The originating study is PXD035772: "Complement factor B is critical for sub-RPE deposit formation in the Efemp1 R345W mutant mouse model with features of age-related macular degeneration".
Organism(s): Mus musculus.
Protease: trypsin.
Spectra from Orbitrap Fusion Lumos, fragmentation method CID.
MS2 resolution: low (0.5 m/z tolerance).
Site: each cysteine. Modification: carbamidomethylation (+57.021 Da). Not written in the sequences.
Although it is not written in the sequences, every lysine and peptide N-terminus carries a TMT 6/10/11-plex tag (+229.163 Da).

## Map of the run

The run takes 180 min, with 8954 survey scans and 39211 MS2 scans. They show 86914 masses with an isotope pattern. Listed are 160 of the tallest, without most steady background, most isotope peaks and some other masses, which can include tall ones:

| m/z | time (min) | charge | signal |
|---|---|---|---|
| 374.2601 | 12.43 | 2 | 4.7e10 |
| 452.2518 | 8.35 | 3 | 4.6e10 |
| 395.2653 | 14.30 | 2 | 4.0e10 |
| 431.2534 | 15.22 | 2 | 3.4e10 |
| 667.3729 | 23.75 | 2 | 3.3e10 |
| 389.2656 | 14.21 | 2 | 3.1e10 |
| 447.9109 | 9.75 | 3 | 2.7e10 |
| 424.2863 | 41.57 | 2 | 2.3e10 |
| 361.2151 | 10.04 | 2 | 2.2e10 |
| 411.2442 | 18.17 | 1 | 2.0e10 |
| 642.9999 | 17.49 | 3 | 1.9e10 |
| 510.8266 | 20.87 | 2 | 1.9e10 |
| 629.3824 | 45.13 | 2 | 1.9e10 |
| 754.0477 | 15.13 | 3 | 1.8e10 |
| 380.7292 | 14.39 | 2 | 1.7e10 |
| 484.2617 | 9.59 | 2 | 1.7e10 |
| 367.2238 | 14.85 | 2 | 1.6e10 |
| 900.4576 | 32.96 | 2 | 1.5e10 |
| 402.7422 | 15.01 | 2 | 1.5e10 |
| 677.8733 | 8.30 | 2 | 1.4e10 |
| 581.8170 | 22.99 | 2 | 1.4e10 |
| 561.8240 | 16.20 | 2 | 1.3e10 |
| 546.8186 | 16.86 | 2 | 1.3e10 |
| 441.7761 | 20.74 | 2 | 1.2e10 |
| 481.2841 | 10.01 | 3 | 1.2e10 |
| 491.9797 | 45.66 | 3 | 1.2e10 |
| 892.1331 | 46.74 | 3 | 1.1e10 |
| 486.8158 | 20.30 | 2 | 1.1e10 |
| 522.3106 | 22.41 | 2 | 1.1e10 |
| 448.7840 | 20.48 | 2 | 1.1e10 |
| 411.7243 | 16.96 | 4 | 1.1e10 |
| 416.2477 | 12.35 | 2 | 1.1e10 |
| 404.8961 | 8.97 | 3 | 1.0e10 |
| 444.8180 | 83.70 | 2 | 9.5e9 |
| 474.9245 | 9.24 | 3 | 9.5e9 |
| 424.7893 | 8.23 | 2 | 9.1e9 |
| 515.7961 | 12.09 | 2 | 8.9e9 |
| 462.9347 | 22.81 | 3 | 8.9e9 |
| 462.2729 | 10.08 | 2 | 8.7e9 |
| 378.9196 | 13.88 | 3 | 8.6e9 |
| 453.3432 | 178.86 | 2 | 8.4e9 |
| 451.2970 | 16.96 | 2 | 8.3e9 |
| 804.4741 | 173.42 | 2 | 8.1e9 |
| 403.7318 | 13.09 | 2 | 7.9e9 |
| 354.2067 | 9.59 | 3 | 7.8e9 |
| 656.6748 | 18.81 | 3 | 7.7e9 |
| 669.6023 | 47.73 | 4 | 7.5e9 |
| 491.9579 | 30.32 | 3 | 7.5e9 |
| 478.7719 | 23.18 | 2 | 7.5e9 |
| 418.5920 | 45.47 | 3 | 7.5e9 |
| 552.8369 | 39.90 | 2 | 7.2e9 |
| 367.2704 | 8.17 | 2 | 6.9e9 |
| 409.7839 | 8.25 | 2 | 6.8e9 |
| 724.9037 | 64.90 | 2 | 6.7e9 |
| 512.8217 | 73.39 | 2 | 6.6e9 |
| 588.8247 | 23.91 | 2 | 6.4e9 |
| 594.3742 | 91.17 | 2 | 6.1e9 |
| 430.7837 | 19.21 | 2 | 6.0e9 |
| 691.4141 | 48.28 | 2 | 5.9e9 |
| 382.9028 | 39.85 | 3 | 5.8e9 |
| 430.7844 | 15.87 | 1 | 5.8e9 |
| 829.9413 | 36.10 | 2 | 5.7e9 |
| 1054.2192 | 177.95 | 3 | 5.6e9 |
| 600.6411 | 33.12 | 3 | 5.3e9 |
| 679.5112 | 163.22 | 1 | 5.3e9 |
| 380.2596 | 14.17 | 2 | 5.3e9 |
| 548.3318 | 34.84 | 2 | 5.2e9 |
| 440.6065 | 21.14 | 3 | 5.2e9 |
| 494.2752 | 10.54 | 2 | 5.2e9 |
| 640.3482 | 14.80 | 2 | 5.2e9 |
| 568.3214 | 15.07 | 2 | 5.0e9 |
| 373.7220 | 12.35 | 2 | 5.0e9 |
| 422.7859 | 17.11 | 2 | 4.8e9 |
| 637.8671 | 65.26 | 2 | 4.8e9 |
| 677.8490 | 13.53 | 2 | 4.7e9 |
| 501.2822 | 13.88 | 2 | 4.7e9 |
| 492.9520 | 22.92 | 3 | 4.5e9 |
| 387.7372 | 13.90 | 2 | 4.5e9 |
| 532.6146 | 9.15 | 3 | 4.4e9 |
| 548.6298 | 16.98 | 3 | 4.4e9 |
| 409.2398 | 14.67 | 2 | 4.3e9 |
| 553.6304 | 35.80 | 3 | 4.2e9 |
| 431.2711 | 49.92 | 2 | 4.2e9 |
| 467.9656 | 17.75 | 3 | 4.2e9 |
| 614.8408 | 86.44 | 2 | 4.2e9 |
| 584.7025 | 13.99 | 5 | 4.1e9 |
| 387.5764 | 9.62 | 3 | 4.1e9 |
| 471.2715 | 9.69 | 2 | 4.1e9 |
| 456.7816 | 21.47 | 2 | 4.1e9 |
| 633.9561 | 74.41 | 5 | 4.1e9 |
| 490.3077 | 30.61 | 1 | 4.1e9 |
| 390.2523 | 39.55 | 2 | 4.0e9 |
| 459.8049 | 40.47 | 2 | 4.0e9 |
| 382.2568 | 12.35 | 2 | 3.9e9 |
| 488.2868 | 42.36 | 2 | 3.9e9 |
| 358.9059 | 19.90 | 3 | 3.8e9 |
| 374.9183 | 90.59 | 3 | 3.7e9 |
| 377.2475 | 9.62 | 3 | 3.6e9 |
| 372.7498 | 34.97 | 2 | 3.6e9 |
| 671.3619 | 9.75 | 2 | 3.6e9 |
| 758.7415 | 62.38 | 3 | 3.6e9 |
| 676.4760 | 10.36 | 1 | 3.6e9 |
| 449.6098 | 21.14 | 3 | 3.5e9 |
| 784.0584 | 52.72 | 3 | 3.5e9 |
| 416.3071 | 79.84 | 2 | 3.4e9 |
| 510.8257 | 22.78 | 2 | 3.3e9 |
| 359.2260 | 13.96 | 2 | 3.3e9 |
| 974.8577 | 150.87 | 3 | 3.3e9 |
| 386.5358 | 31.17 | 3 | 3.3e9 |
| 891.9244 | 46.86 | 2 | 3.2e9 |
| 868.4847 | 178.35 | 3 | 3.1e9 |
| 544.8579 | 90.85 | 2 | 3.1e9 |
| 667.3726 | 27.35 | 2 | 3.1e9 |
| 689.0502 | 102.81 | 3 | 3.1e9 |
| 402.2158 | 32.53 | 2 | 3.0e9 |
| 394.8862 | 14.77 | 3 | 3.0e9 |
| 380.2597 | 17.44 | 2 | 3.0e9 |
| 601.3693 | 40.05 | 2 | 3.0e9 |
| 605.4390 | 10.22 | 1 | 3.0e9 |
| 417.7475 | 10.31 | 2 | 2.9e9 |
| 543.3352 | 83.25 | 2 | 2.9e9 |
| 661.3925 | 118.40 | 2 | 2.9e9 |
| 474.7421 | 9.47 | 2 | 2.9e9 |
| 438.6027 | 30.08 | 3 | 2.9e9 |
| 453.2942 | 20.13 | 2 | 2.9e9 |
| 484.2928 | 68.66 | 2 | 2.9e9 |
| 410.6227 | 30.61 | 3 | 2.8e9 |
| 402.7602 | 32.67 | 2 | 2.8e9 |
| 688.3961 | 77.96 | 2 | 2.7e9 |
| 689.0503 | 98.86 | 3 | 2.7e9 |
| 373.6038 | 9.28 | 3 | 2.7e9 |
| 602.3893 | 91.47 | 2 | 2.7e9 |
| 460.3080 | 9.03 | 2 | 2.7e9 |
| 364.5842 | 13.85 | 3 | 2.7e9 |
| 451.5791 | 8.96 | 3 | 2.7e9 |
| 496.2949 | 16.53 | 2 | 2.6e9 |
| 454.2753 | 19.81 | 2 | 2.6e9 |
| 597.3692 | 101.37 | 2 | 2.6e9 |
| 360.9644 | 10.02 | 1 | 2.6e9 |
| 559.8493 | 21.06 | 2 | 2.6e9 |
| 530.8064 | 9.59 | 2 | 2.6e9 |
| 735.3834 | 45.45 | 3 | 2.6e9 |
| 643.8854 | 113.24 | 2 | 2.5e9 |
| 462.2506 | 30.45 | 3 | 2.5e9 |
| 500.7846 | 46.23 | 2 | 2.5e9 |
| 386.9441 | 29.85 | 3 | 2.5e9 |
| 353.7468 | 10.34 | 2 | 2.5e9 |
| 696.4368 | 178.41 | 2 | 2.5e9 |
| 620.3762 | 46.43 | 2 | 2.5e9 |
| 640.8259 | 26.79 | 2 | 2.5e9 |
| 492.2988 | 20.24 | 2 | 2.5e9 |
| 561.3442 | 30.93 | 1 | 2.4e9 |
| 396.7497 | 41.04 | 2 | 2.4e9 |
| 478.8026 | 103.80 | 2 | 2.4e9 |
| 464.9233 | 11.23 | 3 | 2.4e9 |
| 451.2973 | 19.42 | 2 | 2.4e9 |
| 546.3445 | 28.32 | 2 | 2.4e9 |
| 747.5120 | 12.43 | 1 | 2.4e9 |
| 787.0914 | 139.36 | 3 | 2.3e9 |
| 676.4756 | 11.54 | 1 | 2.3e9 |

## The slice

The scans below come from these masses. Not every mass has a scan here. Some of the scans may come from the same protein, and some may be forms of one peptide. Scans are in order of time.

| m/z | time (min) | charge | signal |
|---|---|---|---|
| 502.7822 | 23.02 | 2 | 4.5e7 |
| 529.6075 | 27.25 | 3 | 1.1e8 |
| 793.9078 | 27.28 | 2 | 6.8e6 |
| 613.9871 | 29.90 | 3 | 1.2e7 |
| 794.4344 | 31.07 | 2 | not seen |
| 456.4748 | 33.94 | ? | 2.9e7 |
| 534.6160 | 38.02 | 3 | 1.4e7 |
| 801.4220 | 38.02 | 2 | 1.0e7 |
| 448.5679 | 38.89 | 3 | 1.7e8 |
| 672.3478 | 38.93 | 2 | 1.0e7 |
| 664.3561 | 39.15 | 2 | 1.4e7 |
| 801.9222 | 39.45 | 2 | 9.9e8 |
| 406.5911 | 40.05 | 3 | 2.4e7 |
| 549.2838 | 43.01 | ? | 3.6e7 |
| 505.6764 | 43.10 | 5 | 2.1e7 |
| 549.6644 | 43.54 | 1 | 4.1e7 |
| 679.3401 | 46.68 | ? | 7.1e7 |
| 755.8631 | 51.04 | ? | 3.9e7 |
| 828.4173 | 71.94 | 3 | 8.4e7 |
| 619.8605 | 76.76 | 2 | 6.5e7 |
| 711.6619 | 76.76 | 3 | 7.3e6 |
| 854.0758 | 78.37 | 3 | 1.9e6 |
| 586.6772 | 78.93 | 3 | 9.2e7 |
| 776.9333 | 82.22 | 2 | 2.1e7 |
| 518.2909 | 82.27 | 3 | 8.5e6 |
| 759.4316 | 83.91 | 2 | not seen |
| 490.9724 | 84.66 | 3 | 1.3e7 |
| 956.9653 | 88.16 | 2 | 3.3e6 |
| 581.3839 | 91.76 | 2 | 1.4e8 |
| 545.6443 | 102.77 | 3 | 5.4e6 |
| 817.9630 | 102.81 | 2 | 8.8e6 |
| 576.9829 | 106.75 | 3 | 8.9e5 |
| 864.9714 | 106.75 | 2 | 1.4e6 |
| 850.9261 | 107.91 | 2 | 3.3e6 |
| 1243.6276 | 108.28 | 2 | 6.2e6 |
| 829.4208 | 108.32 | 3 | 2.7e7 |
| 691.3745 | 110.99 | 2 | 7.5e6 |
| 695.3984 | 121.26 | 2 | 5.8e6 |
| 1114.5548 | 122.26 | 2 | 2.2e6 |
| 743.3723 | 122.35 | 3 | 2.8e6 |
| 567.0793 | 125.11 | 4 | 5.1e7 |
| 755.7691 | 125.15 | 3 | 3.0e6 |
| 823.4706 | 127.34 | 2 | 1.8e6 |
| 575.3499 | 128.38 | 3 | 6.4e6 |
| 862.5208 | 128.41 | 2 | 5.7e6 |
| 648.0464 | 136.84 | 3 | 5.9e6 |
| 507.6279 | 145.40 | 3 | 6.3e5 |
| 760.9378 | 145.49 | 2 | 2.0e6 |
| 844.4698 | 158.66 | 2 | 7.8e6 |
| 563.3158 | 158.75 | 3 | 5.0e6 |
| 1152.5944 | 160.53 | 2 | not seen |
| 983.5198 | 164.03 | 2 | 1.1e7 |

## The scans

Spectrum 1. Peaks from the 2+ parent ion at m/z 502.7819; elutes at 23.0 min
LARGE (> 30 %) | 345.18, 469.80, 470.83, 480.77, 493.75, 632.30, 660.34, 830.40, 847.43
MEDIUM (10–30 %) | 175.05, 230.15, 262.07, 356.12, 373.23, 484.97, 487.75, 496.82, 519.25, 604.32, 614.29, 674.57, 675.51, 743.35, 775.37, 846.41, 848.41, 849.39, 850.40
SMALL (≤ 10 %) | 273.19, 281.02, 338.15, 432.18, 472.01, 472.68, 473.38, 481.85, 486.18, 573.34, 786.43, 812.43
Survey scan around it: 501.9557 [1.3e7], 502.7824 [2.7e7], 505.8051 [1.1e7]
Marked peaks: 175.05 is y1, 345.18 is b1, 356.12 is y3-17, 373.23 is y3, 432.18 is b2, 493.75 is precursor-18^2, 519.25 is b3, 573.34 is y5, 604.32 is a4, 614.29 is b4-18, 632.30 is b4, 660.34 is y6, 812.43 is b6-18, 830.40 is b6
Likeliest peptide: DSSLPTR
Chance of being right: 98%
Other contenders: none found
Source protein: Protein PRRC2C (Prrc2c, Q3TLH4)

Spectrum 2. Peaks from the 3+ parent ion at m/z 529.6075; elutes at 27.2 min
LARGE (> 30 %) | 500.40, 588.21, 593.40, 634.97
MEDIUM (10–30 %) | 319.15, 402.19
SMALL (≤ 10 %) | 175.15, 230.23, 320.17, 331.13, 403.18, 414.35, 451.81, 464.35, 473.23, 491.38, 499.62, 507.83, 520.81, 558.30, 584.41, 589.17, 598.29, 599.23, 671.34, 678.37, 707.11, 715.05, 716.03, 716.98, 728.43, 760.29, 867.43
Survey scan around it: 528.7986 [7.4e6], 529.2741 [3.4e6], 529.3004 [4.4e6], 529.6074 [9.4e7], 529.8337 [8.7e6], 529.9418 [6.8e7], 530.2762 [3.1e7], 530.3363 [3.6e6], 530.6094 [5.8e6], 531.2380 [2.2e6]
Marked peaks: 319.15 is y3, 402.19 is b2, 403.18 is b2 13C, 414.35 is b6^2, 500.40 is b8^2, 558.30 is b4, 588.21 is y6, 589.17 is y6 13C, 593.40 is y12^2, 634.97 is b11^2, 707.11 is b13^2, 760.29 is y8, 867.43 is b7-17
Likeliest peptide: GDVGIRGDPGDSGR
Chance of being right: 99%
Other contenders: none found
Source protein: Collagen alpha-3(VI) chain (Col6a3, E9PWQ3)

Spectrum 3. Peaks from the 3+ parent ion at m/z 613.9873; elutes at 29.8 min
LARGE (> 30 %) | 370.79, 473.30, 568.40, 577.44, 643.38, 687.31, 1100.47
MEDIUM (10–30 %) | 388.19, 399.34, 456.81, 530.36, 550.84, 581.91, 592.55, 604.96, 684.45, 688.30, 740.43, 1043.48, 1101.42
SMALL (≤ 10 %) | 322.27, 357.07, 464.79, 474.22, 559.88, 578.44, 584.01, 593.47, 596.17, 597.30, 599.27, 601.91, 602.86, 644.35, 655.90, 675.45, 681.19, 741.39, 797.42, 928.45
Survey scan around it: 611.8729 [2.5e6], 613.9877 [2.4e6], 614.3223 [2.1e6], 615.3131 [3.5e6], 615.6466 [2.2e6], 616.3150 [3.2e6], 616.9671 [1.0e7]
Marked peaks: 322.27 is y4^2, 370.79 is y5^2, 388.19 is b2, 399.34 is y6^2, 456.81 is y7^2, 464.79 is b8^2, 473.30 is y2, 474.22 is y2 13C, 530.36 is y3, 550.84 is b10^2, 568.40 is y10-18^2, 577.44 is y10^2, 599.27 is b11^2, 643.38 is y4, 644.35 is y4 13C, 655.90 is b12^2, 675.45 is b13-18^2, 684.45 is b13^2, 687.31 is b5, 688.30 is b5 13C, 740.43 is y5, 741.39 is y5 13C, 797.42 is y6, 928.45 is b8, 1043.48 is b9, 1100.47 is b10, 1101.42 is b10 13C
Likeliest peptide: GTP(+15.99)GEP(+15.99)GADGPP(+15.99)GPK
Chance of being right: 70%
Other contenders: none found
Source protein: Collagen alpha-3(VI) chain (Col6a3, E9PWQ3), if the peptide is right

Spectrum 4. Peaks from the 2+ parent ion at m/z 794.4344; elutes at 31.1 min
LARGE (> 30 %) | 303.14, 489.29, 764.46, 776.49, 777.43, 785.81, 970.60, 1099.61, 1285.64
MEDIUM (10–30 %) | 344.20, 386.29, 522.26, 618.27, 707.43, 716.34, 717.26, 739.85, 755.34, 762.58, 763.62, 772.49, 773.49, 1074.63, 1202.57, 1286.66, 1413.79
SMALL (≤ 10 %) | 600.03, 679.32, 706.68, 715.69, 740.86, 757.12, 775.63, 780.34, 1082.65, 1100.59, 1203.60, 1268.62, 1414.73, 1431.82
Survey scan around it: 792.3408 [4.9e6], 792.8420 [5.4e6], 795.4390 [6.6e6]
Marked peaks: 303.14 is y2, 386.29 is b1, 489.29 is y4, 618.27 is y5, 707.43 is b10^2, 785.81 is precursor-18^2, 970.60 is b6, 1074.63 is y9, 1082.65 is b7-17, 1099.61 is b7, 1100.59 is b7 13C, 1202.57 is y10, 1203.60 is y10 13C, 1268.62 is b9-17, 1285.64 is b9, 1286.66 is b9 13C, 1413.79 is b10, 1414.73 is b10 13C
Likeliest peptide: RQITIEEGEQR
Chance of being right: 98%
Other contenders: none found
Source protein: Ras-related protein Rab-6B (Rab6b, P61294)

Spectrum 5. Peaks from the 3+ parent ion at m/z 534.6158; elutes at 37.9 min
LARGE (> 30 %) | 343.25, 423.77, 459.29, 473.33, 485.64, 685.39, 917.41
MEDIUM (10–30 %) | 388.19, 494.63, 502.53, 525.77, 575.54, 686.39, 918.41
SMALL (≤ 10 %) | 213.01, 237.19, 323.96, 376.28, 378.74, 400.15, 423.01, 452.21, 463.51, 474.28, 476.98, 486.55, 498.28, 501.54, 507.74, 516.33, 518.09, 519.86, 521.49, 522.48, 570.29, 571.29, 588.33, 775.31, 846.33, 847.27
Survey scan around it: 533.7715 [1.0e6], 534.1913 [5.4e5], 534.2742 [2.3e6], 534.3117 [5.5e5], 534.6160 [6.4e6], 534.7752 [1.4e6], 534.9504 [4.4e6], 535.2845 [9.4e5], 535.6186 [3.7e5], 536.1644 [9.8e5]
Marked peaks: 237.19 is y2^2, 343.25 is y4^2, 376.28 is y1, 378.74 is y5^2, 388.19 is b5^2, 423.77 is b6^2, 459.29 is b7^2, 473.33 is y2, 474.28 is y2 13C, 507.74 is b8^2, 570.29 is y3-18, 588.33 is y3, 685.39 is y4, 686.39 is y4 13C, 775.31 is b5, 846.33 is b6, 847.27 is b6 13C, 917.41 is b7, 918.41 is b7 13C
Likeliest peptide: GQCAEAAPDPK
Chance of being right: 99%
Other contenders: none found
Source protein: Integrin beta-8 (Itgb8, Q0VBD0)

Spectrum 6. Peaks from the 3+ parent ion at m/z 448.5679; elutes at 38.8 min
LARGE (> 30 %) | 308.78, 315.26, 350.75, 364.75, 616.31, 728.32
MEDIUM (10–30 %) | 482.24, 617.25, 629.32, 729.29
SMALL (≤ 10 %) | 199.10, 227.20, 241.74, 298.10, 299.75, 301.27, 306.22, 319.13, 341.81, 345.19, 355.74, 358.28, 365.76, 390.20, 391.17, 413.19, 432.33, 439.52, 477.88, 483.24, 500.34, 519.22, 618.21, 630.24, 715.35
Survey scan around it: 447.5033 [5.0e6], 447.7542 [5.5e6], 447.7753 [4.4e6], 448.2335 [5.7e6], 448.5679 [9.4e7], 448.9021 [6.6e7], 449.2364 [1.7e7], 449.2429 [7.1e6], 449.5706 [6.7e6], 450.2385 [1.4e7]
Marked peaks: 241.74 is b2^2, 308.78 is y6^2, 315.26 is b3^2, 319.13 is y3, 345.19 is b1, 358.28 is y7^2, 364.75 is b4^2, 390.20 is y4, 391.17 is y4 13C, 477.88 is b6^2, 482.24 is b2, 483.24 is b2 13C, 519.22 is y5, 616.31 is y6, 617.25 is y6 13C, 629.32 is b3, 630.24 is b3 13C, 715.35 is y7, 728.32 is b4, 729.29 is b4 13C
Likeliest peptide: N(+0.98)HFVPEAGSR
Chance of being right: 99%
Other contenders: none found
Source protein: Collagen alpha-3(VI) chain (Col6a3, E9PWQ3)

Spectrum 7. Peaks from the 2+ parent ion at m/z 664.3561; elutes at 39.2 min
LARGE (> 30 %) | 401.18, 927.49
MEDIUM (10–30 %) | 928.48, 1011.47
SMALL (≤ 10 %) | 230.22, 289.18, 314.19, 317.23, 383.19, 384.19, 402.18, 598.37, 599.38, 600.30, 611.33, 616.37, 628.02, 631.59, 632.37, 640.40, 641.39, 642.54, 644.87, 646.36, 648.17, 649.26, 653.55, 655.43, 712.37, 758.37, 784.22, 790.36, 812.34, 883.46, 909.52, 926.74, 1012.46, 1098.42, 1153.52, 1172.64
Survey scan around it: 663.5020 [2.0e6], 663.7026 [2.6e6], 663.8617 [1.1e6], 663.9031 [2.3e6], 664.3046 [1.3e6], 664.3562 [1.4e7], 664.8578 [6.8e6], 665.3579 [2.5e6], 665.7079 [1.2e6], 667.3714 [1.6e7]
Marked peaks: 289.18 is a1, 317.23 is b1, 383.19 is y3-18, 384.19 is y3-17, 401.18 is y3, 402.18 is y3 13C, 616.37 is b4, 655.43 is precursor-18^2, 712.37 is y6, 812.34 is b6, 909.52 is b7-18, 927.49 is b7, 928.48 is b7 13C, 1011.47 is y9, 1012.46 is y9 13C, 1153.52 is b9
Likeliest peptide: SPTTPVDPER
Chance of being right: 98%
Other contenders: none found
Source protein: Calmodulin-regulated spectrin-associated protein 2 (Camsap2, Q8C1B1)

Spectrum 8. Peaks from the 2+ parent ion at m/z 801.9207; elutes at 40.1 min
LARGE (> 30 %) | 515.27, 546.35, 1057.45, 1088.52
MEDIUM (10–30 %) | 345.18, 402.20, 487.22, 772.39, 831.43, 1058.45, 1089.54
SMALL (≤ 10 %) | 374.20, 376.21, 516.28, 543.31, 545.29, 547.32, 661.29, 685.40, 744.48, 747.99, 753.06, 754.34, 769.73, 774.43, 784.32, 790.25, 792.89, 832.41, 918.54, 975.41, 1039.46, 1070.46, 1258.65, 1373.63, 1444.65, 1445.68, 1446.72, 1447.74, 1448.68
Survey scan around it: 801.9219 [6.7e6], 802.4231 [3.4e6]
Marked peaks: 345.18 is b1, 374.20 is a2, 376.21 is y1, 402.20 is b2, 487.22 is a3, 515.27 is b3, 516.28 is b3 13C, 546.35 is y3, 547.32 is y3 13C, 661.29 is y4, 685.40 is b5, 744.48 is a6, 754.34 is b6-18, 772.39 is b6, 792.89 is precursor-18^2, 831.43 is y6, 832.41 is y6 13C, 918.54 is y7, 975.41 is y8, 1039.46 is b9-18, 1057.45 is b9, 1058.45 is b9 13C, 1070.46 is y9-18, 1088.52 is y9, 1089.54 is y9 13C, 1258.65 is y11
Likeliest peptide: DGIP(+15.99)GSP(+15.99)GDP(+15.99)GK
Chance of being right: 75%
Other contenders: none found
Source protein: Collagen alpha-3(VI) chain (Col6a3, E9PWQ3), if the peptide is right

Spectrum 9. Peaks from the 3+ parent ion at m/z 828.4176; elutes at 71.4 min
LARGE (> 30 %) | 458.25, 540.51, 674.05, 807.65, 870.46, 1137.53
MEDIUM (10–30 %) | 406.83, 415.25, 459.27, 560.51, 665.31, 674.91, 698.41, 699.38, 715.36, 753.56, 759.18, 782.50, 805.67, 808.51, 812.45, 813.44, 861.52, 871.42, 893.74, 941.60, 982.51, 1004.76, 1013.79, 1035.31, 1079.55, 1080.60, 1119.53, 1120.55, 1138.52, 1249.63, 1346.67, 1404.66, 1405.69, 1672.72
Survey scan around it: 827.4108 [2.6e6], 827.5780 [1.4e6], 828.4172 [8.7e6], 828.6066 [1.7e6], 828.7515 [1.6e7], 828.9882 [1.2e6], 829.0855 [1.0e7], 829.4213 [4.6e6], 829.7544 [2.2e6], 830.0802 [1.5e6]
Marked peaks: 406.83 is y8^2, 415.25 is b2, 458.25 is y4, 459.27 is y4 13C, 540.51 is y11^2, 674.05 is y14^2, 698.41 is b5, 699.38 is b5 13C, 715.36 is y7, 759.18 is y16^2, 807.65 is y17^2, 812.45 is y8, 813.44 is b6, 870.46 is b7, 871.42 is b7 13C, 893.74 is y19^2, 941.60 is b18^2, 982.51 is y10, 1004.76 is b20-18^2, 1013.79 is b20^2, 1035.31 is y22^2, 1079.55 is y11, 1119.53 is b10-18 or y12-17, 1137.53 is b10, 1138.52 is b10 13C, 1249.63 is y13, 1346.67 is y14, 1404.66 is b13, 1405.69 is b13 13C
Likeliest peptide: GQP(+15.99)GIDGPP(+15.99)GPP(+15.99)GPP(+15.99)GPP(+15.99)GSP(+15.99)GLR
Chance of being right: 75%
Other contenders: none found
Source protein: Collagen alpha-4(IV) chain (Col4a4, Q9QZR9), if the peptide is right

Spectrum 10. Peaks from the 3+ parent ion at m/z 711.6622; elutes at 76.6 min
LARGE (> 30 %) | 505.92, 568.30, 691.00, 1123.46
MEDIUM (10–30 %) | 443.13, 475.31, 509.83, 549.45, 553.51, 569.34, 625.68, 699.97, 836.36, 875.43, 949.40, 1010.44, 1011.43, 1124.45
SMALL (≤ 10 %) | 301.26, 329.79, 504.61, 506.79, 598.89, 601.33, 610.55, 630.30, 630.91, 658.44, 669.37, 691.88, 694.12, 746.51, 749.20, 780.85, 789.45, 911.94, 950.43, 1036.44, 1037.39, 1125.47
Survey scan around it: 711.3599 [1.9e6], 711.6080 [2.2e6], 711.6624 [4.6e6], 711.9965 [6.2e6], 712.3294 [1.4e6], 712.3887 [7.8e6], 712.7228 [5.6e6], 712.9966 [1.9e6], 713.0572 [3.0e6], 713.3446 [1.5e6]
Marked peaks: 475.31 is b6^2, 505.92 is y9^2, 549.45 is y10^2, 553.51 is b8-18^2, 568.30 is y5, 569.34 is y5 13C, 630.30 is b10-18^2, 836.36 is b5, 949.40 is b6, 950.43 is b6 13C, 1010.44 is y9, 1036.44 is b7, 1037.39 is b7 13C, 1123.46 is b8, 1124.45 is b8 13C
Likeliest peptide: EACMDISSPGCQPPAQR
Chance of being right: 90%
Other contenders: none found
Source protein: Melanocyte protein PMEL (Pmel, Q60696)

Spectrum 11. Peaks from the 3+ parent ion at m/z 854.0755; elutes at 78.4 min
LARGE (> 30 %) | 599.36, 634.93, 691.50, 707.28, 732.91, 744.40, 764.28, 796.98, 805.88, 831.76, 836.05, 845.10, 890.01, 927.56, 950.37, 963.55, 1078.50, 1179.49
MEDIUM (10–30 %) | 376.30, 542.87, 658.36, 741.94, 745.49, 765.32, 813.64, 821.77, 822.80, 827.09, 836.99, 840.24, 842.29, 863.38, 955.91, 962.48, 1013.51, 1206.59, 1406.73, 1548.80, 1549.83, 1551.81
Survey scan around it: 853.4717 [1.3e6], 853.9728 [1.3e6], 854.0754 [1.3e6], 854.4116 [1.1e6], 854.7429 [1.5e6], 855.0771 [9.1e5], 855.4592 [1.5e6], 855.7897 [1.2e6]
Marked peaks: 542.87 is b7^2, 599.36 is b8^2, 634.93 is b9^2, 691.50 is b10^2, 707.28 is y7, 732.91 is b11-18^2, 741.94 is b11^2, 764.28 is y8, 765.32 is y8 13C, 796.98 is b12-18^2, 805.88 is b12^2, 863.38 is y9, 890.01 is b14-18^2, 927.56 is b15^2, 950.37 is y10, 955.91 is b16^2, 1013.51 is b17^2, 1078.50 is y11, 1179.49 is y12
Likeliest peptide: EHM(+15.99)PSQELALTQSVGGDSSADR
Chance of being right: 99%
Other contenders: none found
Source protein: N(6)-adenosine-methyltransferase catalytic subunit METTL3 (Mettl3, Q8C3P7)

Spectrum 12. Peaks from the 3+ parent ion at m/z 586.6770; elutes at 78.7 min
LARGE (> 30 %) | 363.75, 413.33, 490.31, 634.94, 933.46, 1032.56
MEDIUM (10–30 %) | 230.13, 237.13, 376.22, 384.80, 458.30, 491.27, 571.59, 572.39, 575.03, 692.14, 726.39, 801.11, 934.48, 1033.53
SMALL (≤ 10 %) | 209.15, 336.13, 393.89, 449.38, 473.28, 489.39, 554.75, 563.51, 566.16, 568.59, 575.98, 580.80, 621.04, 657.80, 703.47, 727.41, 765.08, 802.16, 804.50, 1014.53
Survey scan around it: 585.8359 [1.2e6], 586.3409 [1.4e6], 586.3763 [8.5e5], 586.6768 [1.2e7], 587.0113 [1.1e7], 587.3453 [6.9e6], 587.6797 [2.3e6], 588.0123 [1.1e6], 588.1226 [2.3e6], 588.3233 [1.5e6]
Marked peaks: 363.75 is y4^2, 376.22 is y1, 393.89 is b6-18^2, 413.33 is y5^2, 458.30 is b7-18^2, 473.28 is y2-17, 490.31 is y2, 491.27 is y2 13C, 580.80 is precursor-18^3, 634.94 is b10^2, 657.80 is y10^2, 692.14 is b11^2, 703.47 is b5, 726.39 is y4, 727.41 is y4 13C, 804.50 is b6, 933.46 is b7, 934.48 is b7 13C, 1014.53 is b8-18, 1032.56 is b8, 1033.53 is b8 13C
Likeliest peptide: TLTGTTEVHVNK
Chance of being right: 99%
Other contenders: none found
Source protein: Collagen alpha-3(VI) chain (Col6a3, E9PWQ3)

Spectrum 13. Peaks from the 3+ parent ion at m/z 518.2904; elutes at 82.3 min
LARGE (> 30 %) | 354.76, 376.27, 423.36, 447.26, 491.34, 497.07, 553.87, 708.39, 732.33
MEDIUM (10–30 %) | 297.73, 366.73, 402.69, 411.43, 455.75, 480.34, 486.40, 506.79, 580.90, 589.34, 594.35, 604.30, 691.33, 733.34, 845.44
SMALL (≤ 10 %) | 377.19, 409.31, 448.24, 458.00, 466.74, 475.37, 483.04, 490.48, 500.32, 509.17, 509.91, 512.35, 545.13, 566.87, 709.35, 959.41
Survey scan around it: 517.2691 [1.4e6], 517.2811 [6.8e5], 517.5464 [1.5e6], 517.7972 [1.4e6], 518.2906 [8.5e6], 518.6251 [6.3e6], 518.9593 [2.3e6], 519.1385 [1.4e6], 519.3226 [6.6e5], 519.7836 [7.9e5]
Marked peaks: 297.73 is y3^2, 354.76 is y4^2, 366.73 is b4^2, 376.27 is y1, 377.19 is y1 13C, 411.43 is y5^2, 423.36 is b5^2, 447.26 is y2, 448.24 is y2 13C, 475.37 is y6^2, 480.34 is b6^2, 512.35 is precursor-18^3, 553.87 is b7^2, 589.34 is b8^2, 594.35 is y3, 604.30 is b3, 691.33 is y4-17, 708.39 is y4, 709.35 is y4 13C, 732.33 is b4, 733.34 is b4 13C, 845.44 is b5, 959.41 is b6
Likeliest peptide: NLM(+15.99)QLNM(+15.99)AK
Chance of being right: 98%
Other contenders: none found
Source protein: Keratocan (Kera, O35367)

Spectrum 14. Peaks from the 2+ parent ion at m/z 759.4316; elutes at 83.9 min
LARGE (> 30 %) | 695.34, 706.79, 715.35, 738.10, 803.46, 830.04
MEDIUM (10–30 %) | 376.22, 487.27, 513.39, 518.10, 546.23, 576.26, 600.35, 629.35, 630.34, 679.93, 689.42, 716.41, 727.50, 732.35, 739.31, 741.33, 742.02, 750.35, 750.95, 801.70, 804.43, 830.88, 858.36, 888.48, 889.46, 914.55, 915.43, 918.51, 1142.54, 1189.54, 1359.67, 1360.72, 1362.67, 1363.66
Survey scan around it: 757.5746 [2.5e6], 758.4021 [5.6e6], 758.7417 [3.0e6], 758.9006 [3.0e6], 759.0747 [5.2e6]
Marked peaks: 376.22 is y1, 487.27 is b2, 576.26 is y3, 600.35 is b3, 689.42 is y4, 715.35 is b4, 716.41 is b4 13C, 750.35 is precursor-18^2, 803.46 is y5, 804.43 is y5 13C, 918.51 is y6, 1142.54 is b8
Likeliest peptide: EQLDNIAEK
Chance of being right: 99%
Other contenders: none found
Source protein: Collagen alpha-3(VI) chain (Col6a3, E9PWQ3)

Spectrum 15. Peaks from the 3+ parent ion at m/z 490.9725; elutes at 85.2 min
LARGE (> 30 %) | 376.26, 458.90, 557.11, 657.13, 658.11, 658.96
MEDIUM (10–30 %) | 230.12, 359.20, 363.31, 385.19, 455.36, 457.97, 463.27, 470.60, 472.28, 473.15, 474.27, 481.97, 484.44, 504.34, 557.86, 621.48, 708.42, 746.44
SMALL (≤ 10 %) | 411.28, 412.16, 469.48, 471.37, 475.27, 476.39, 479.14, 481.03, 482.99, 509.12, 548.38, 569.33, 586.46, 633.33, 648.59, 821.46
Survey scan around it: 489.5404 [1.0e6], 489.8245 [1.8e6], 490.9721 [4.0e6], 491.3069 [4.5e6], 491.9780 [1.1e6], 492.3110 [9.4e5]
Marked peaks: 359.20 is b1, 363.31 is b4^2, 376.26 is y1, 472.28 is b2, 484.44 is b6^2, 504.34 is y2, 557.11 is y7^2, 569.33 is b3, 633.33 is y3, 708.42 is b4-17, 746.44 is y4, 821.46 is b5-17
Likeliest peptide: ELPRLEQK
Chance of being right: 99%
Other contenders: none found
Source protein: Collagen alpha-3(VI) chain (Col6a3, E9PWQ3)

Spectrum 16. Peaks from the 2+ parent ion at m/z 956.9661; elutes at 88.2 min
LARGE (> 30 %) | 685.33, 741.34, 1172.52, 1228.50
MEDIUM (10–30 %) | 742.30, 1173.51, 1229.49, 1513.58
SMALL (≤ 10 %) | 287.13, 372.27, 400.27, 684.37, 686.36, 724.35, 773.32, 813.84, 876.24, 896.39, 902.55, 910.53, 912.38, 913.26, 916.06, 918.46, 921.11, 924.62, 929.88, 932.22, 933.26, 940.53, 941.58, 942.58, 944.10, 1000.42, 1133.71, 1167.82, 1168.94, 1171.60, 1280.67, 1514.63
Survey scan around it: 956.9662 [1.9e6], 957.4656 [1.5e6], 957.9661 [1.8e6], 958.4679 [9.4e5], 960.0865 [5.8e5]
Marked peaks: 372.27 is a2, 400.27 is b2, 685.33 is b5, 686.36 is b5 13C, 724.35 is y7-17, 741.34 is y7, 742.30 is y7 13C, 813.84 is y16^2, 896.39 is y9-17, 913.26 is y9, 1000.42 is b8, 1172.52 is b10, 1173.51 is b10 13C, 1228.50 is y12, 1229.49 is y12 13C, 1513.58 is y15, 1514.63 is y15 13C
Likeliest peptide: GIP(+15.99)GDPAFGDP(+15.99)GPP(+15.99)GER
Chance of being right: 35%
Other contenders: none found
Source protein: Collagen alpha-4(IV) chain (Col4a4, Q9QZR9), if the peptide is right

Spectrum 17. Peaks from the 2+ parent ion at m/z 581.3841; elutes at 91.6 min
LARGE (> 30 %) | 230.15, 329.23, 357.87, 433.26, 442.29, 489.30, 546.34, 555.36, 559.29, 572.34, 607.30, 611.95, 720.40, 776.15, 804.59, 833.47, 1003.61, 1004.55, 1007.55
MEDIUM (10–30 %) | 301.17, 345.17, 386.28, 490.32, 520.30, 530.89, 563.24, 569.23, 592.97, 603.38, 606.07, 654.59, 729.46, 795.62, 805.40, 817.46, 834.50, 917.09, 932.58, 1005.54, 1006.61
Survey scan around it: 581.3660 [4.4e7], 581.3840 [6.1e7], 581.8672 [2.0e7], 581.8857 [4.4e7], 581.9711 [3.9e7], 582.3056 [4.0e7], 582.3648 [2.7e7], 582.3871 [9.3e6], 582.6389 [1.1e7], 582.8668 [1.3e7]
Marked peaks: 301.17 is a1, 329.23 is b1, 433.26 is y2, 442.29 is b2, 520.30 is y3, 555.36 is b3, 572.34 is precursor-18^2, 607.30 is y4, 720.40 is y5, 729.46 is b5, 833.47 is y6, 834.50 is y6 13C
Likeliest peptide: VLISSGK
Chance of being right: 95%
Other contenders: VLLSSGK (5%)
Source protein: Collagen alpha-3(VI) chain (Col6a3, E9PWQ3)

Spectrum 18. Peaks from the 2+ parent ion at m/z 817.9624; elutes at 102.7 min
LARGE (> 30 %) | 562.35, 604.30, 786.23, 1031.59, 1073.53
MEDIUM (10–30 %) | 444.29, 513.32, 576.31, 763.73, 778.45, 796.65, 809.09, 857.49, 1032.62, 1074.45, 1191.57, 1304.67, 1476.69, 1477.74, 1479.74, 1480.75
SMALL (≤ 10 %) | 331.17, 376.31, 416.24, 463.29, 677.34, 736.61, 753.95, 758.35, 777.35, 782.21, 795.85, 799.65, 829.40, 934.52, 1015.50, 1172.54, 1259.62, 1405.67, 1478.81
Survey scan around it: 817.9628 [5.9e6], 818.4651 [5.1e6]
Marked peaks: 331.17 is b1, 376.31 is y1, 416.24 is a2, 444.29 is b2, 463.29 is y2, 562.35 is y3, 576.31 is a3, 604.30 is b3, 677.34 is y4, 758.35 is b5, 778.45 is y5, 809.09 is precursor-18^2, 829.40 is a6, 857.49 is b6, 934.52 is y7, 1031.59 is y8, 1032.62 is y8 13C, 1073.53 is b8, 1074.45 is b8 13C, 1172.54 is b9, 1191.57 is y9, 1259.62 is b10, 1304.67 is y10
Likeliest peptide: TLCPGVTDVSK
Chance of being right: 99%
Other contenders: none found
Source protein: Collagen alpha-3(VI) chain (Col6a3, E9PWQ3)

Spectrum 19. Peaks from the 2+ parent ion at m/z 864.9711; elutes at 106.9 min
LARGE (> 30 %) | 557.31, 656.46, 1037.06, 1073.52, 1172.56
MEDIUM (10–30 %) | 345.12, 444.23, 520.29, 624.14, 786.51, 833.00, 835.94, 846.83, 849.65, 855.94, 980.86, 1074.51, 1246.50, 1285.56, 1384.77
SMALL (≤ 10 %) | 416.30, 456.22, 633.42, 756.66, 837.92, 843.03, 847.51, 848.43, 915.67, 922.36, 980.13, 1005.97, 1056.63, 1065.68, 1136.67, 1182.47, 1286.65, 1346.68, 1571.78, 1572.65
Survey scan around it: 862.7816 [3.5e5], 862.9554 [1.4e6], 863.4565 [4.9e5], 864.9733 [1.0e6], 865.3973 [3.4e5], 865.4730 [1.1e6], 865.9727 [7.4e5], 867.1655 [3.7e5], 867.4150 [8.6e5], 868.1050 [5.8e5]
Marked peaks: 345.12 is b1, 416.30 is a2, 444.23 is b2, 557.31 is b3, 656.46 is b4, 847.51 is y8, 855.94 is precursor-18^2, 1073.52 is y10, 1074.51 is y10 13C, 1172.56 is y11, 1182.47 is b9, 1285.56 is y12, 1286.65 is y12 13C, 1384.77 is y13
Likeliest peptide: DVIVPENGETIGTR
Chance of being right: 90%
Other contenders: none found
Source protein: Dual serine/threonine and tyrosine protein kinase (Dstyk, Q6XUX1)

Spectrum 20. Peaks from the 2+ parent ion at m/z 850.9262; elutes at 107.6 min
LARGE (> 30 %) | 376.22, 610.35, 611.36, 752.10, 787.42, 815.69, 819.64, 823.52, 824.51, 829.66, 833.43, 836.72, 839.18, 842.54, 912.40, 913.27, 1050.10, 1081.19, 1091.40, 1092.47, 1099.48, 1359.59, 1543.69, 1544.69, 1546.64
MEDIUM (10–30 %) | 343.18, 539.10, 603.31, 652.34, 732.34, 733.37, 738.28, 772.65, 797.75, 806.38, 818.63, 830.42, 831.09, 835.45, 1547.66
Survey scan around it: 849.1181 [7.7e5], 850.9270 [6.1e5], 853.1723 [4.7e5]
Marked peaks: 343.18 is b1, 376.22 is y1, 539.10 is y2, 603.31 is b3, 610.35 is y3, 732.34 is b4, 1091.40 is b7
Likeliest peptide: LMEEDEDAYK
Chance of being right: 99%
Other contenders: none found
Source protein: Large ribosomal subunit protein uL18 (Rpl5, P47962)

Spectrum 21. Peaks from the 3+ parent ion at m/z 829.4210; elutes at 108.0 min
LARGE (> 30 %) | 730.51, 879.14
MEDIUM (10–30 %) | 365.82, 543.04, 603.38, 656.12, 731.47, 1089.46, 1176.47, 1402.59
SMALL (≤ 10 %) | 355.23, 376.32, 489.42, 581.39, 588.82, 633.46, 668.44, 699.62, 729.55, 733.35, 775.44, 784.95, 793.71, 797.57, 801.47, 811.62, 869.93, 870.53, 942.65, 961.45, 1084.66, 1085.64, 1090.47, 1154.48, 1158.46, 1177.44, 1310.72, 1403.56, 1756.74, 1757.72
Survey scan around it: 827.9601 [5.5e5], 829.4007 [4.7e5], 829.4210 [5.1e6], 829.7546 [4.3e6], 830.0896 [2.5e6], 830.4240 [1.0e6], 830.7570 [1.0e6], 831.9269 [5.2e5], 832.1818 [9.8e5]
Marked peaks: 365.82 is y5^2, 376.32 is y1, 489.42 is y2, 543.04 is y9^2, 588.82 is b8^2, 603.38 is b3, 633.46 is y4, 656.12 is y11^2, 699.62 is y12^2, 730.51 is y5, 731.47 is y5 13C, 784.95 is b12-18^2, 793.71 is b12^2, 801.47 is b5, 811.62 is y6-18, 869.93 is b14-18^2, 879.14 is b14^2, 942.65 is y16^2, 961.45 is b6, 1084.66 is y9, 1085.64 is y9 13C, 1089.46 is b7, 1090.47 is b7 13C, 1158.46 is b8-18, 1176.47 is b8, 1177.44 is b8 13C, 1310.72 is y11, 1402.59 is b10, 1403.56 is b10 13C, 1756.74 is b14, 1757.72 is b14 13C
Likeliest peptide: DEEPTCQSPEPSAVPGSLK
Chance of being right: 99%
Other contenders: none found
Source protein: Protein Niban 1 (Niban1, Q3UW53)

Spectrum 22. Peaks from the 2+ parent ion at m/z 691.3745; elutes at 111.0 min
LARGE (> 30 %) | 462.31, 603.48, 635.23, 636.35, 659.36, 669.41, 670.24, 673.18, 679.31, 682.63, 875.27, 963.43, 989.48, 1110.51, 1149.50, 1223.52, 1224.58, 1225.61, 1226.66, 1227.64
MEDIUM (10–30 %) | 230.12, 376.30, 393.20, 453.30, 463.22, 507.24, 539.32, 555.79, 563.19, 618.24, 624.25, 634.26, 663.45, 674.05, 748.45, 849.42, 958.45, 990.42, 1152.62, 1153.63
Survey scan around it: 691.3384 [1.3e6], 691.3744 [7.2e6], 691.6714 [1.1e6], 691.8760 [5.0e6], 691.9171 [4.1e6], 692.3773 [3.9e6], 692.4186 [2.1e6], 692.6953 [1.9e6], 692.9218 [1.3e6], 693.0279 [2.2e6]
Marked peaks: 393.20 is b1, 507.24 is b2, 618.24 is b3-17, 634.26 is y5, 635.23 is b3, 682.63 is precursor-18^2, 748.45 is b4, 849.42 is b5, 875.27 is y7, 963.43 is b6, 989.48 is y8, 990.42 is y8 13C, 1110.51 is b7
Likeliest peptide: YNQLTNFPR
Chance of being right: 99%
Other contenders: none found
Source protein: Keratocan (Kera, O35367)

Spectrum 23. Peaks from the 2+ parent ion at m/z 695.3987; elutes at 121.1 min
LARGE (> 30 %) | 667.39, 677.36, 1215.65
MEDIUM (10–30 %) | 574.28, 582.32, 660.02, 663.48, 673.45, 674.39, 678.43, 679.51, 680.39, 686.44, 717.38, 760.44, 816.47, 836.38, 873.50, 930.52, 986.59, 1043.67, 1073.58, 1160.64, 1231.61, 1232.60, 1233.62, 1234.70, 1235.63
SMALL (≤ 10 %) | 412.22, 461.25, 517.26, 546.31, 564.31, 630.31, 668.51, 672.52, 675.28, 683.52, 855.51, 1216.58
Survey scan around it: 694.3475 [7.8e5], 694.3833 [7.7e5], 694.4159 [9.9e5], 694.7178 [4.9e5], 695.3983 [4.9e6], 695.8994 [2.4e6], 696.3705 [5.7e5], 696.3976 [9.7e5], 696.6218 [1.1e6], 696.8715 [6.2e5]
Marked peaks: 461.25 is b3, 517.26 is y5, 546.31 is a4, 574.28 is b4, 630.31 is y6, 673.45 is b5, 674.39 is b5 13C, 686.44 is precursor-18^2, 717.38 is y7, 760.44 is b6, 816.47 is y8, 855.51 is b7-18, 873.50 is b7, 930.52 is b8, 986.59 is y10, 1043.67 is b9, 1073.58 is y11, 1215.65 is b11, 1216.58 is b11 13C
Likeliest peptide: SSGIVSLGIGDR
Chance of being right: 99%
Other contenders: none found
Source protein: Collagen alpha-3(VI) chain (Col6a3, E9PWQ3)

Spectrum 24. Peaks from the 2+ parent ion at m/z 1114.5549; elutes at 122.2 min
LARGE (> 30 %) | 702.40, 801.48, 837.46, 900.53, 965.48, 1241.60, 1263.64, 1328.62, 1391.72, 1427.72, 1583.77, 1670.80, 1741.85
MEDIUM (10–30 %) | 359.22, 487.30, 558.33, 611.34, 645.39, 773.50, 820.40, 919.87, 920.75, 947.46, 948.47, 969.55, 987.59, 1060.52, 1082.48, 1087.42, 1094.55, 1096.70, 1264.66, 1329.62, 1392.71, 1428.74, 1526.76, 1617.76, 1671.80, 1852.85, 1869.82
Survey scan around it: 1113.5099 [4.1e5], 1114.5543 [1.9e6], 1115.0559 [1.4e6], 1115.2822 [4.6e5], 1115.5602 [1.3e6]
Marked peaks: 359.22 is b1, 487.30 is b2, 558.33 is b3, 611.34 is y5, 645.39 is b4, 702.40 is b5, 773.50 is a6, 801.48 is b6, 820.40 is y7-17, 837.46 is y7, 900.53 is b7, 947.46 is y8-18, 948.47 is y8-17, 965.48 is y8, 969.55 is b8-18, 987.59 is b8, 1094.55 is y9, 1241.60 is y10, 1263.64 is b10, 1264.66 is b10 13C, 1328.62 is y11, 1329.62 is y11 13C, 1391.72 is b11, 1392.71 is b11 13C, 1427.72 is y12, 1428.74 is y12 13C, 1526.76 is y13, 1583.77 is y14, 1617.76 is b13, 1670.80 is y15, 1671.80 is y15 13C, 1741.85 is y16, 1852.85 is y17-17, 1869.82 is y17
Likeliest peptide: EQASGVVSFEQPEYSVSR
Chance of being right: 99%
Other contenders: none found
Source protein: Integrin beta (Itgb4, A2A864)

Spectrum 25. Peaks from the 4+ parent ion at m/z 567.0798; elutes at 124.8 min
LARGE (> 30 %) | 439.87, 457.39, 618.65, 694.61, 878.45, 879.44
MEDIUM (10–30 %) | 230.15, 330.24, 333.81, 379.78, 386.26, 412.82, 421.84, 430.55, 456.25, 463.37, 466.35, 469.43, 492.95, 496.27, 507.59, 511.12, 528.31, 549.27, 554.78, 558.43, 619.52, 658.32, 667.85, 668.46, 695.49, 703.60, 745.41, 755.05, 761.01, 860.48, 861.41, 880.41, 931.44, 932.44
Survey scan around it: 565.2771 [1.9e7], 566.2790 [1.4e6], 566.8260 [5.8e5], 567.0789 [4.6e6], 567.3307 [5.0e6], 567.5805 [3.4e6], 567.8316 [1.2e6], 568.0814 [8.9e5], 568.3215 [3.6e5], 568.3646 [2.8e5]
Marked peaks: 333.81 is y6^2, 412.82 is y9^3, 439.87 is y8^2, 456.25 is b2, 469.43 is y11^3, 496.27 is y4, 618.65 is y9^2, 658.32 is b4, 667.85 is y10^2, 694.61 is b9^2, 703.60 is y11^2, 745.41 is b5, 761.01 is y12^2, 860.48 is b6, 861.41 is b6 13C, 878.45 is y8, 879.44 is y8 13C, 931.44 is b7, 932.44 is b7 13C
Likeliest peptide: LIDSSDAVKPDGIAHIR
Chance of being right: 99%
Other contenders: none found
Source protein: Collagen alpha-3(VI) chain (Col6a3, E9PWQ3)

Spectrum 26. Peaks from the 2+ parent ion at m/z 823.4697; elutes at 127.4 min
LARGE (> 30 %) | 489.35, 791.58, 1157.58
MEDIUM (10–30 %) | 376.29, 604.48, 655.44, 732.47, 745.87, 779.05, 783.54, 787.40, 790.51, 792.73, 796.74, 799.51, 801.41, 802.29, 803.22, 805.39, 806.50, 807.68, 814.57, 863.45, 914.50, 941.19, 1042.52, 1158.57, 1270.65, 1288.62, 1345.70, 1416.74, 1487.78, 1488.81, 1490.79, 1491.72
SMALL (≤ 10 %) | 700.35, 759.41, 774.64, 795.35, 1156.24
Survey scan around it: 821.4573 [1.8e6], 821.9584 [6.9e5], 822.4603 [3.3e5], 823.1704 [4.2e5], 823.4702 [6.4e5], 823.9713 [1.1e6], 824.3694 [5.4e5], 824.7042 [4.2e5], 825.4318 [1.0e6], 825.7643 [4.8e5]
Marked peaks: 376.29 is y1, 489.35 is y2, 604.48 is y3, 655.44 is b5, 732.47 is y4, 783.54 is b6, 814.57 is precursor-18^2, 863.45 is y5, 914.50 is b7, 1042.52 is b8, 1157.58 is b9, 1158.57 is b9 13C, 1270.65 is b10, 1288.62 is y9, 1345.70 is y10
Likeliest peptide: AGPSLQMQDLK
Chance of being right: 99%
Other contenders: none found
Source protein: Pre-mRNA cleavage complex 2 protein Pcf11 (Pcf11, G3X9Z4)

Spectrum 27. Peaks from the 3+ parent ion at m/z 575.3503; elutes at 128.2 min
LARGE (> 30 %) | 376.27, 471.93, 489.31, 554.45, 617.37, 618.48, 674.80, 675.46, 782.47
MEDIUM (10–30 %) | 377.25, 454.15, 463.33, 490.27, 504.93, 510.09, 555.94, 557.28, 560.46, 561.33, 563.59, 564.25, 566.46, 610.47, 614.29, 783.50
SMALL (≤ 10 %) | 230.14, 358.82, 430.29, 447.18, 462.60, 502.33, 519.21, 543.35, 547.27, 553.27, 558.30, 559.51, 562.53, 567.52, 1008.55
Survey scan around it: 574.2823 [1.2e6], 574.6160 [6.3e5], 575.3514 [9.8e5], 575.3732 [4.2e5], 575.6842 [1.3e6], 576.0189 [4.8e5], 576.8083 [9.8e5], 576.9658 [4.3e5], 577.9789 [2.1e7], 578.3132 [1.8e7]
Marked peaks: 358.82 is y4^2, 376.27 is y1, 377.25 is y1 13C, 430.29 is b2, 462.60 is y6-18^2, 471.93 is y6^2, 489.31 is y2, 490.27 is y2 13C, 504.93 is b8^2, 547.27 is y8-17^2 or y8-18^2, 554.45 is b9^2, 555.94 is y8^2, 614.29 is b4, 617.37 is y3, 618.48 is b10^2, 674.80 is b11^2, 782.47 is b6, 783.50 is b6 13C, 1008.55 is b8
Likeliest peptide: TVPSPAPEVQLK
Chance of being right: 99%
Other contenders: none found
Source protein: Nuclear pore complex protein Nup98-Nup96 (Nup98, Q6PFD9)

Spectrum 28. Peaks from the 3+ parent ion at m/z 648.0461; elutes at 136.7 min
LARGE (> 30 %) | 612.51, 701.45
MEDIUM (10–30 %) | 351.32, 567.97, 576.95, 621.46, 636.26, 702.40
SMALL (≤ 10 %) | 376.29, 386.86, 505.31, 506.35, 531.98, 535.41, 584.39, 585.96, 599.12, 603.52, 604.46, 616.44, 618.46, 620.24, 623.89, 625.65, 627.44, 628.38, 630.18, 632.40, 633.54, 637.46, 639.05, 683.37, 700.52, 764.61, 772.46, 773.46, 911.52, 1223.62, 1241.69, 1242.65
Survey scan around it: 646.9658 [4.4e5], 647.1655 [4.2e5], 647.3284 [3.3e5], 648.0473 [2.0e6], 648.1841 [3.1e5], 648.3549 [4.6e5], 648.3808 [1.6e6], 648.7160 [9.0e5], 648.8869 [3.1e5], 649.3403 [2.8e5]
Marked peaks: 351.32 is y4^2, 376.29 is y1, 386.86 is y5^2, 505.31 is y2, 506.35 is y2 13C, 535.41 is b9^2, 576.95 is b10-18^2, 585.96 is b10^2, 612.51 is b11-18^2, 621.46 is b11^2 or y10-18^2, 701.45 is y4, 702.40 is y4 13C, 772.46 is y5, 773.46 is y5 13C, 911.52 is b7, 1241.69 is b11
Likeliest peptide: LGPVSVEGTTAPVEK
Chance of being right: 99%
Other contenders: none found
Source protein: Tenascin XB (Tnxb, A0A5F8MPH8)

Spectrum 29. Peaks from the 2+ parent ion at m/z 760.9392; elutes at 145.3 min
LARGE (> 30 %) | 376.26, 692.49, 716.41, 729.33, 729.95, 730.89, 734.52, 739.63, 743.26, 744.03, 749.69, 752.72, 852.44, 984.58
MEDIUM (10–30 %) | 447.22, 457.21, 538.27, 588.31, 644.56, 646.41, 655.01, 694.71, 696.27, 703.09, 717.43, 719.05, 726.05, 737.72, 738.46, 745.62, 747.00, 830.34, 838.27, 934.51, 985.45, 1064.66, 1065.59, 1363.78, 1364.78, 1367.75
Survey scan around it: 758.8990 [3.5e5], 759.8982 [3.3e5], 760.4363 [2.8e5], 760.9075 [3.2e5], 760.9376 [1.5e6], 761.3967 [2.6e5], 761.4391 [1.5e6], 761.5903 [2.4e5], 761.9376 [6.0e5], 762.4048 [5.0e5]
Marked peaks: 376.26 is y1, 447.22 is y2, 457.21 is b2, 588.31 is b3, 692.49 is y4, 716.41 is b4, 717.43 is b4 13C, 1064.66 is y7
Likeliest peptide: NLMQLNMAK
Chance of being right: 99%
Other contenders: none found
Source protein: Keratocan (Kera, O35367)

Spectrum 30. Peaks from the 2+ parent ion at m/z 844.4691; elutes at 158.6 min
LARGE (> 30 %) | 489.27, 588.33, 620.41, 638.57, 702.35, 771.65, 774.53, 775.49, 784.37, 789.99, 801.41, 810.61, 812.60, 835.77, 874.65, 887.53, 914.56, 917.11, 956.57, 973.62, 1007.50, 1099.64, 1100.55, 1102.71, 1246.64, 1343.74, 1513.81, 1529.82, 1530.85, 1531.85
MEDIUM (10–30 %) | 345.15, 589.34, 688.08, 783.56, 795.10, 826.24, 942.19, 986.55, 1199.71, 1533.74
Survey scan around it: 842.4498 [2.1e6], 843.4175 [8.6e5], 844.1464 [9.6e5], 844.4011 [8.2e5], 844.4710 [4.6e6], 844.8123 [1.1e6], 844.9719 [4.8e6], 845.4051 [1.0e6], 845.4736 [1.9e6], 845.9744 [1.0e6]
Marked peaks: 345.15 is y3 or b1, 489.27 is b3, 588.33 is b4, 589.34 is y5, 702.35 is b5, 774.53 is y7, 775.49 is y7 13C, 783.56 is b6-18, 784.37 is b6-17, 801.41 is b6, 835.77 is precursor-18^2, 887.53 is y8, 914.56 is b7, 986.55 is y9, 1099.64 is b9, 1100.55 is y10, 1199.71 is y11, 1246.64 is b10, 1343.74 is y13, 1513.81 is b13
Likeliest peptide: DGSVNVLGQFPAVR
Chance of being right: 99%
Other contenders: none found
Source protein: Collagen alpha-3(VI) chain (Col6a3, E9PWQ3)

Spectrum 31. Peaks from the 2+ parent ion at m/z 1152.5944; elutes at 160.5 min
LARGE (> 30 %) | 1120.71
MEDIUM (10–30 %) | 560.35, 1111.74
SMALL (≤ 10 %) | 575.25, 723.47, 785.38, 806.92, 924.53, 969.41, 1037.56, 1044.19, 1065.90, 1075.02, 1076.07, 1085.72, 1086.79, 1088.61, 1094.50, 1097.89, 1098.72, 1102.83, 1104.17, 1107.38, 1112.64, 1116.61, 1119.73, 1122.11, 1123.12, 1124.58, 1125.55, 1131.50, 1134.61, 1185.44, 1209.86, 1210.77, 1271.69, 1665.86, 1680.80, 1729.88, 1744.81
Marked peaks: 560.35 is y3, 575.25 is b3, 723.47 is y4, 785.38 is b5, 924.53 is y6, 1037.56 is y7, 1124.58 is y8, 1271.69 is y9, 1729.88 is y13, 1744.81 is b13
Likeliest peptide: SEEPITM(+15.99)FSLNSYPSK
Chance of being right: 90%
Other contenders: none found
Source protein: Collagen alpha-3(VI) chain (Col6a3, E9PWQ3)

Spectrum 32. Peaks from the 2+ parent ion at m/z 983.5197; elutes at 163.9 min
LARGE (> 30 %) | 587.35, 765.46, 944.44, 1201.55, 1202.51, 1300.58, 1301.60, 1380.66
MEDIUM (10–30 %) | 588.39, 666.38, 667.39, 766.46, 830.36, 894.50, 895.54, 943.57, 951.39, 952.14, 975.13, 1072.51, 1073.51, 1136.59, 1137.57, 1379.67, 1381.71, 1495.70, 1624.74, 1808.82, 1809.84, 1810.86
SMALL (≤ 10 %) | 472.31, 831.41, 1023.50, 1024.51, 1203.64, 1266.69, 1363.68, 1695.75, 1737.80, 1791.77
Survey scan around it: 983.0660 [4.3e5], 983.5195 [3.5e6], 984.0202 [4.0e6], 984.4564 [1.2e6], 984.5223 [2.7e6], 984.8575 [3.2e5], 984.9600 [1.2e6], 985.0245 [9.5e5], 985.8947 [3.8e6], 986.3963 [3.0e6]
Marked peaks: 472.31 is b2, 587.35 is b3, 588.39 is b3 13C, 666.38 is y6, 765.46 is y7, 830.36 is b5, 831.41 is b5 13C, 894.50 is y8, 943.57 is b6, 1023.50 is y9, 1072.51 is b7, 1136.59 is y10, 1201.55 is b8, 1300.58 is b9, 1379.67 is y12, 1380.66 is b10-17, 1381.71 is b10-17 13C, 1791.77 is b14
Likeliest peptide: LEDNELEEVPSPLPR
Chance of being right: 99%
Other contenders: none found
Source protein: Keratocan (Kera, O35367)

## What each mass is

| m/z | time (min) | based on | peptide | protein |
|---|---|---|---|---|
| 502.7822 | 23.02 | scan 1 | DSSLPTR | Prrc2c |
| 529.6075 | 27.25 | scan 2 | GDVGIRGDPGDSGR | Col6a3 |
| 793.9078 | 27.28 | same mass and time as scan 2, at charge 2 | GDVGIRGDPGDSGR | Col6a3 |
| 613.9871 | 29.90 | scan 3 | GTP(+15.99)GEP(+15.99)GADGPP(+15.99)GPK (uncertain) | Col6a3, if the peptide is right |
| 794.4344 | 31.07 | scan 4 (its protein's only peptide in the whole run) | RQITIEEGEQR | Rab6b (rests on one peptide) |
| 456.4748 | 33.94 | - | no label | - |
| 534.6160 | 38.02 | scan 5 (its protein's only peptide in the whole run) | GQCAEAAPDPK | Itgb8 (rests on one peptide) |
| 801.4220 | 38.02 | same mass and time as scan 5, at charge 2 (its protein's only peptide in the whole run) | GQCAEAAPDPK | Itgb8 (rests on one peptide) |
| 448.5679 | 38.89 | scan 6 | N(+0.98)HFVPEAGSR | Col6a3 |
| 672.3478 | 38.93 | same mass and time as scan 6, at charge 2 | N(+0.98)HFVPEAGSR | Col6a3 |
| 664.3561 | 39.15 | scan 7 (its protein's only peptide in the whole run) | SPTTPVDPER | Camsap2 (rests on one peptide) |
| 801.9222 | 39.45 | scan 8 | DGIP(+15.99)GSP(+15.99)GDP(+15.99)GK (uncertain) | Col6a3, if the peptide is right |
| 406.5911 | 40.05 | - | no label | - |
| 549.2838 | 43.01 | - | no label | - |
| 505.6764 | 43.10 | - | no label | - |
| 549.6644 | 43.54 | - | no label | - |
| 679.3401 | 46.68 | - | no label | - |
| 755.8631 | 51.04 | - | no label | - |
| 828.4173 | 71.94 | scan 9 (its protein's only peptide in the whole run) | GQP(+15.99)GIDGPP(+15.99)GPP(+15.99)GPP(+15.99)GPP(+15.99)GSP(+15.99)GLR (uncertain) | Col4a4, if the peptide is right (rests on one peptide) |
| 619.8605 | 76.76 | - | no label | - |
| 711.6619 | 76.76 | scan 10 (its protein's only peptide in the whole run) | EACMDISSPGCQPPAQR | Pmel (rests on one peptide) |
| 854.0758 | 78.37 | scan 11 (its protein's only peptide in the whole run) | EHM(+15.99)PSQELALTQSVGGDSSADR | Mettl3 (rests on one peptide) |
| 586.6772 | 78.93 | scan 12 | TLTGTTEVHVNK | Col6a3 |
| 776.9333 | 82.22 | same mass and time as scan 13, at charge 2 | NLM(+15.99)QLNM(+15.99)AK | Kera |
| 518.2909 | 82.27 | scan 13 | NLM(+15.99)QLNM(+15.99)AK | Kera |
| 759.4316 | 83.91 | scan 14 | EQLDNIAEK | Col6a3 |
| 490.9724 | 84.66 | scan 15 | ELPRLEQK | Col6a3 |
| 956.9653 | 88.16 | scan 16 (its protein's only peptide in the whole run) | GIP(+15.99)GDPAFGDP(+15.99)GPP(+15.99)GER (only a guess) | Col4a4, if the peptide is right (rests on one peptide) |
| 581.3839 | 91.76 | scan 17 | VLISSGK | Col6a3 |
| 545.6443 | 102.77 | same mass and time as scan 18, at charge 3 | TLCPGVTDVSK | Col6a3 |
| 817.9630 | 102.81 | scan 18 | TLCPGVTDVSK | Col6a3 |
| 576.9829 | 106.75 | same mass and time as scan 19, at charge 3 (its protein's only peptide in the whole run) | DVIVPENGETIGTR | Dstyk (rests on one peptide) |
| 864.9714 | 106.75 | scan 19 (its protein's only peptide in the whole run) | DVIVPENGETIGTR | Dstyk (rests on one peptide) |
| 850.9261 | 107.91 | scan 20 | LMEEDEDAYK | Rpl5 |
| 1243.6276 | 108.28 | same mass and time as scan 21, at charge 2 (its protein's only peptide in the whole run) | DEEPTCQSPEPSAVPGSLK | Niban1 (rests on one peptide) |
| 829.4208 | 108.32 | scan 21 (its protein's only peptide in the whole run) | DEEPTCQSPEPSAVPGSLK | Niban1 (rests on one peptide) |
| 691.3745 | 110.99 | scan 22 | YNQLTNFPR | Kera |
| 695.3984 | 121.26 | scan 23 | SSGIVSLGIGDR | Col6a3 |
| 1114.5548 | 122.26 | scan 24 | EQASGVVSFEQPEYSVSR | Itgb4 |
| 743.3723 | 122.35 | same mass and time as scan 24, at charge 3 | EQASGVVSFEQPEYSVSR | Itgb4 |
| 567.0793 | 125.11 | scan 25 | LIDSSDAVKPDGIAHIR | Col6a3 |
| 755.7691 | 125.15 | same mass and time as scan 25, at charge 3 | LIDSSDAVKPDGIAHIR | Col6a3 |
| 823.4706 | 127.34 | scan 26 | AGPSLQMQDLK | Pcf11 |
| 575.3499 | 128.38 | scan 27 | TVPSPAPEVQLK | Nup98 |
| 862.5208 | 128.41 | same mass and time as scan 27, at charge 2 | TVPSPAPEVQLK | Nup98 |
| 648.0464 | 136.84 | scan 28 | LGPVSVEGTTAPVEK | Tnxb |
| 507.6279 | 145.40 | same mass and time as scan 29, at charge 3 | NLMQLNMAK | Kera |
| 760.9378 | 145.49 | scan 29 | NLMQLNMAK | Kera |
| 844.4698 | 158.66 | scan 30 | DGSVNVLGQFPAVR | Col6a3 |
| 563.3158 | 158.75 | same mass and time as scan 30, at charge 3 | DGSVNVLGQFPAVR | Col6a3 |
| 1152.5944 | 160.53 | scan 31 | SEEPITM(+15.99)FSLNSYPSK | Col6a3 |
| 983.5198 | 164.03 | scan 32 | LEDNELEEVPSPLPR | Kera |

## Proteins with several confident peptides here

- Scans 2, 6, 12, 14, 15, 17, 18, 23, 25, 30 and 31: 11 peptides of Collagen alpha-3(VI) chain (Col6a3, E9PWQ3). These scans cover residues 286-301, 625-636, 842-855, 1338-1344, 1393-1400, 1437-1453, 1562-1573, 1726-1735, 1820-1830, 2016-2024 and 2146-2159 of its 3284 residues. Scans 3 and 8 may belong here too.
- Scans 13, 22, 29 and 32: 3 peptides of Keratocan (Kera, O35367). These scans cover residues 129-143, 194-202 and 272-280 of its 351 residues.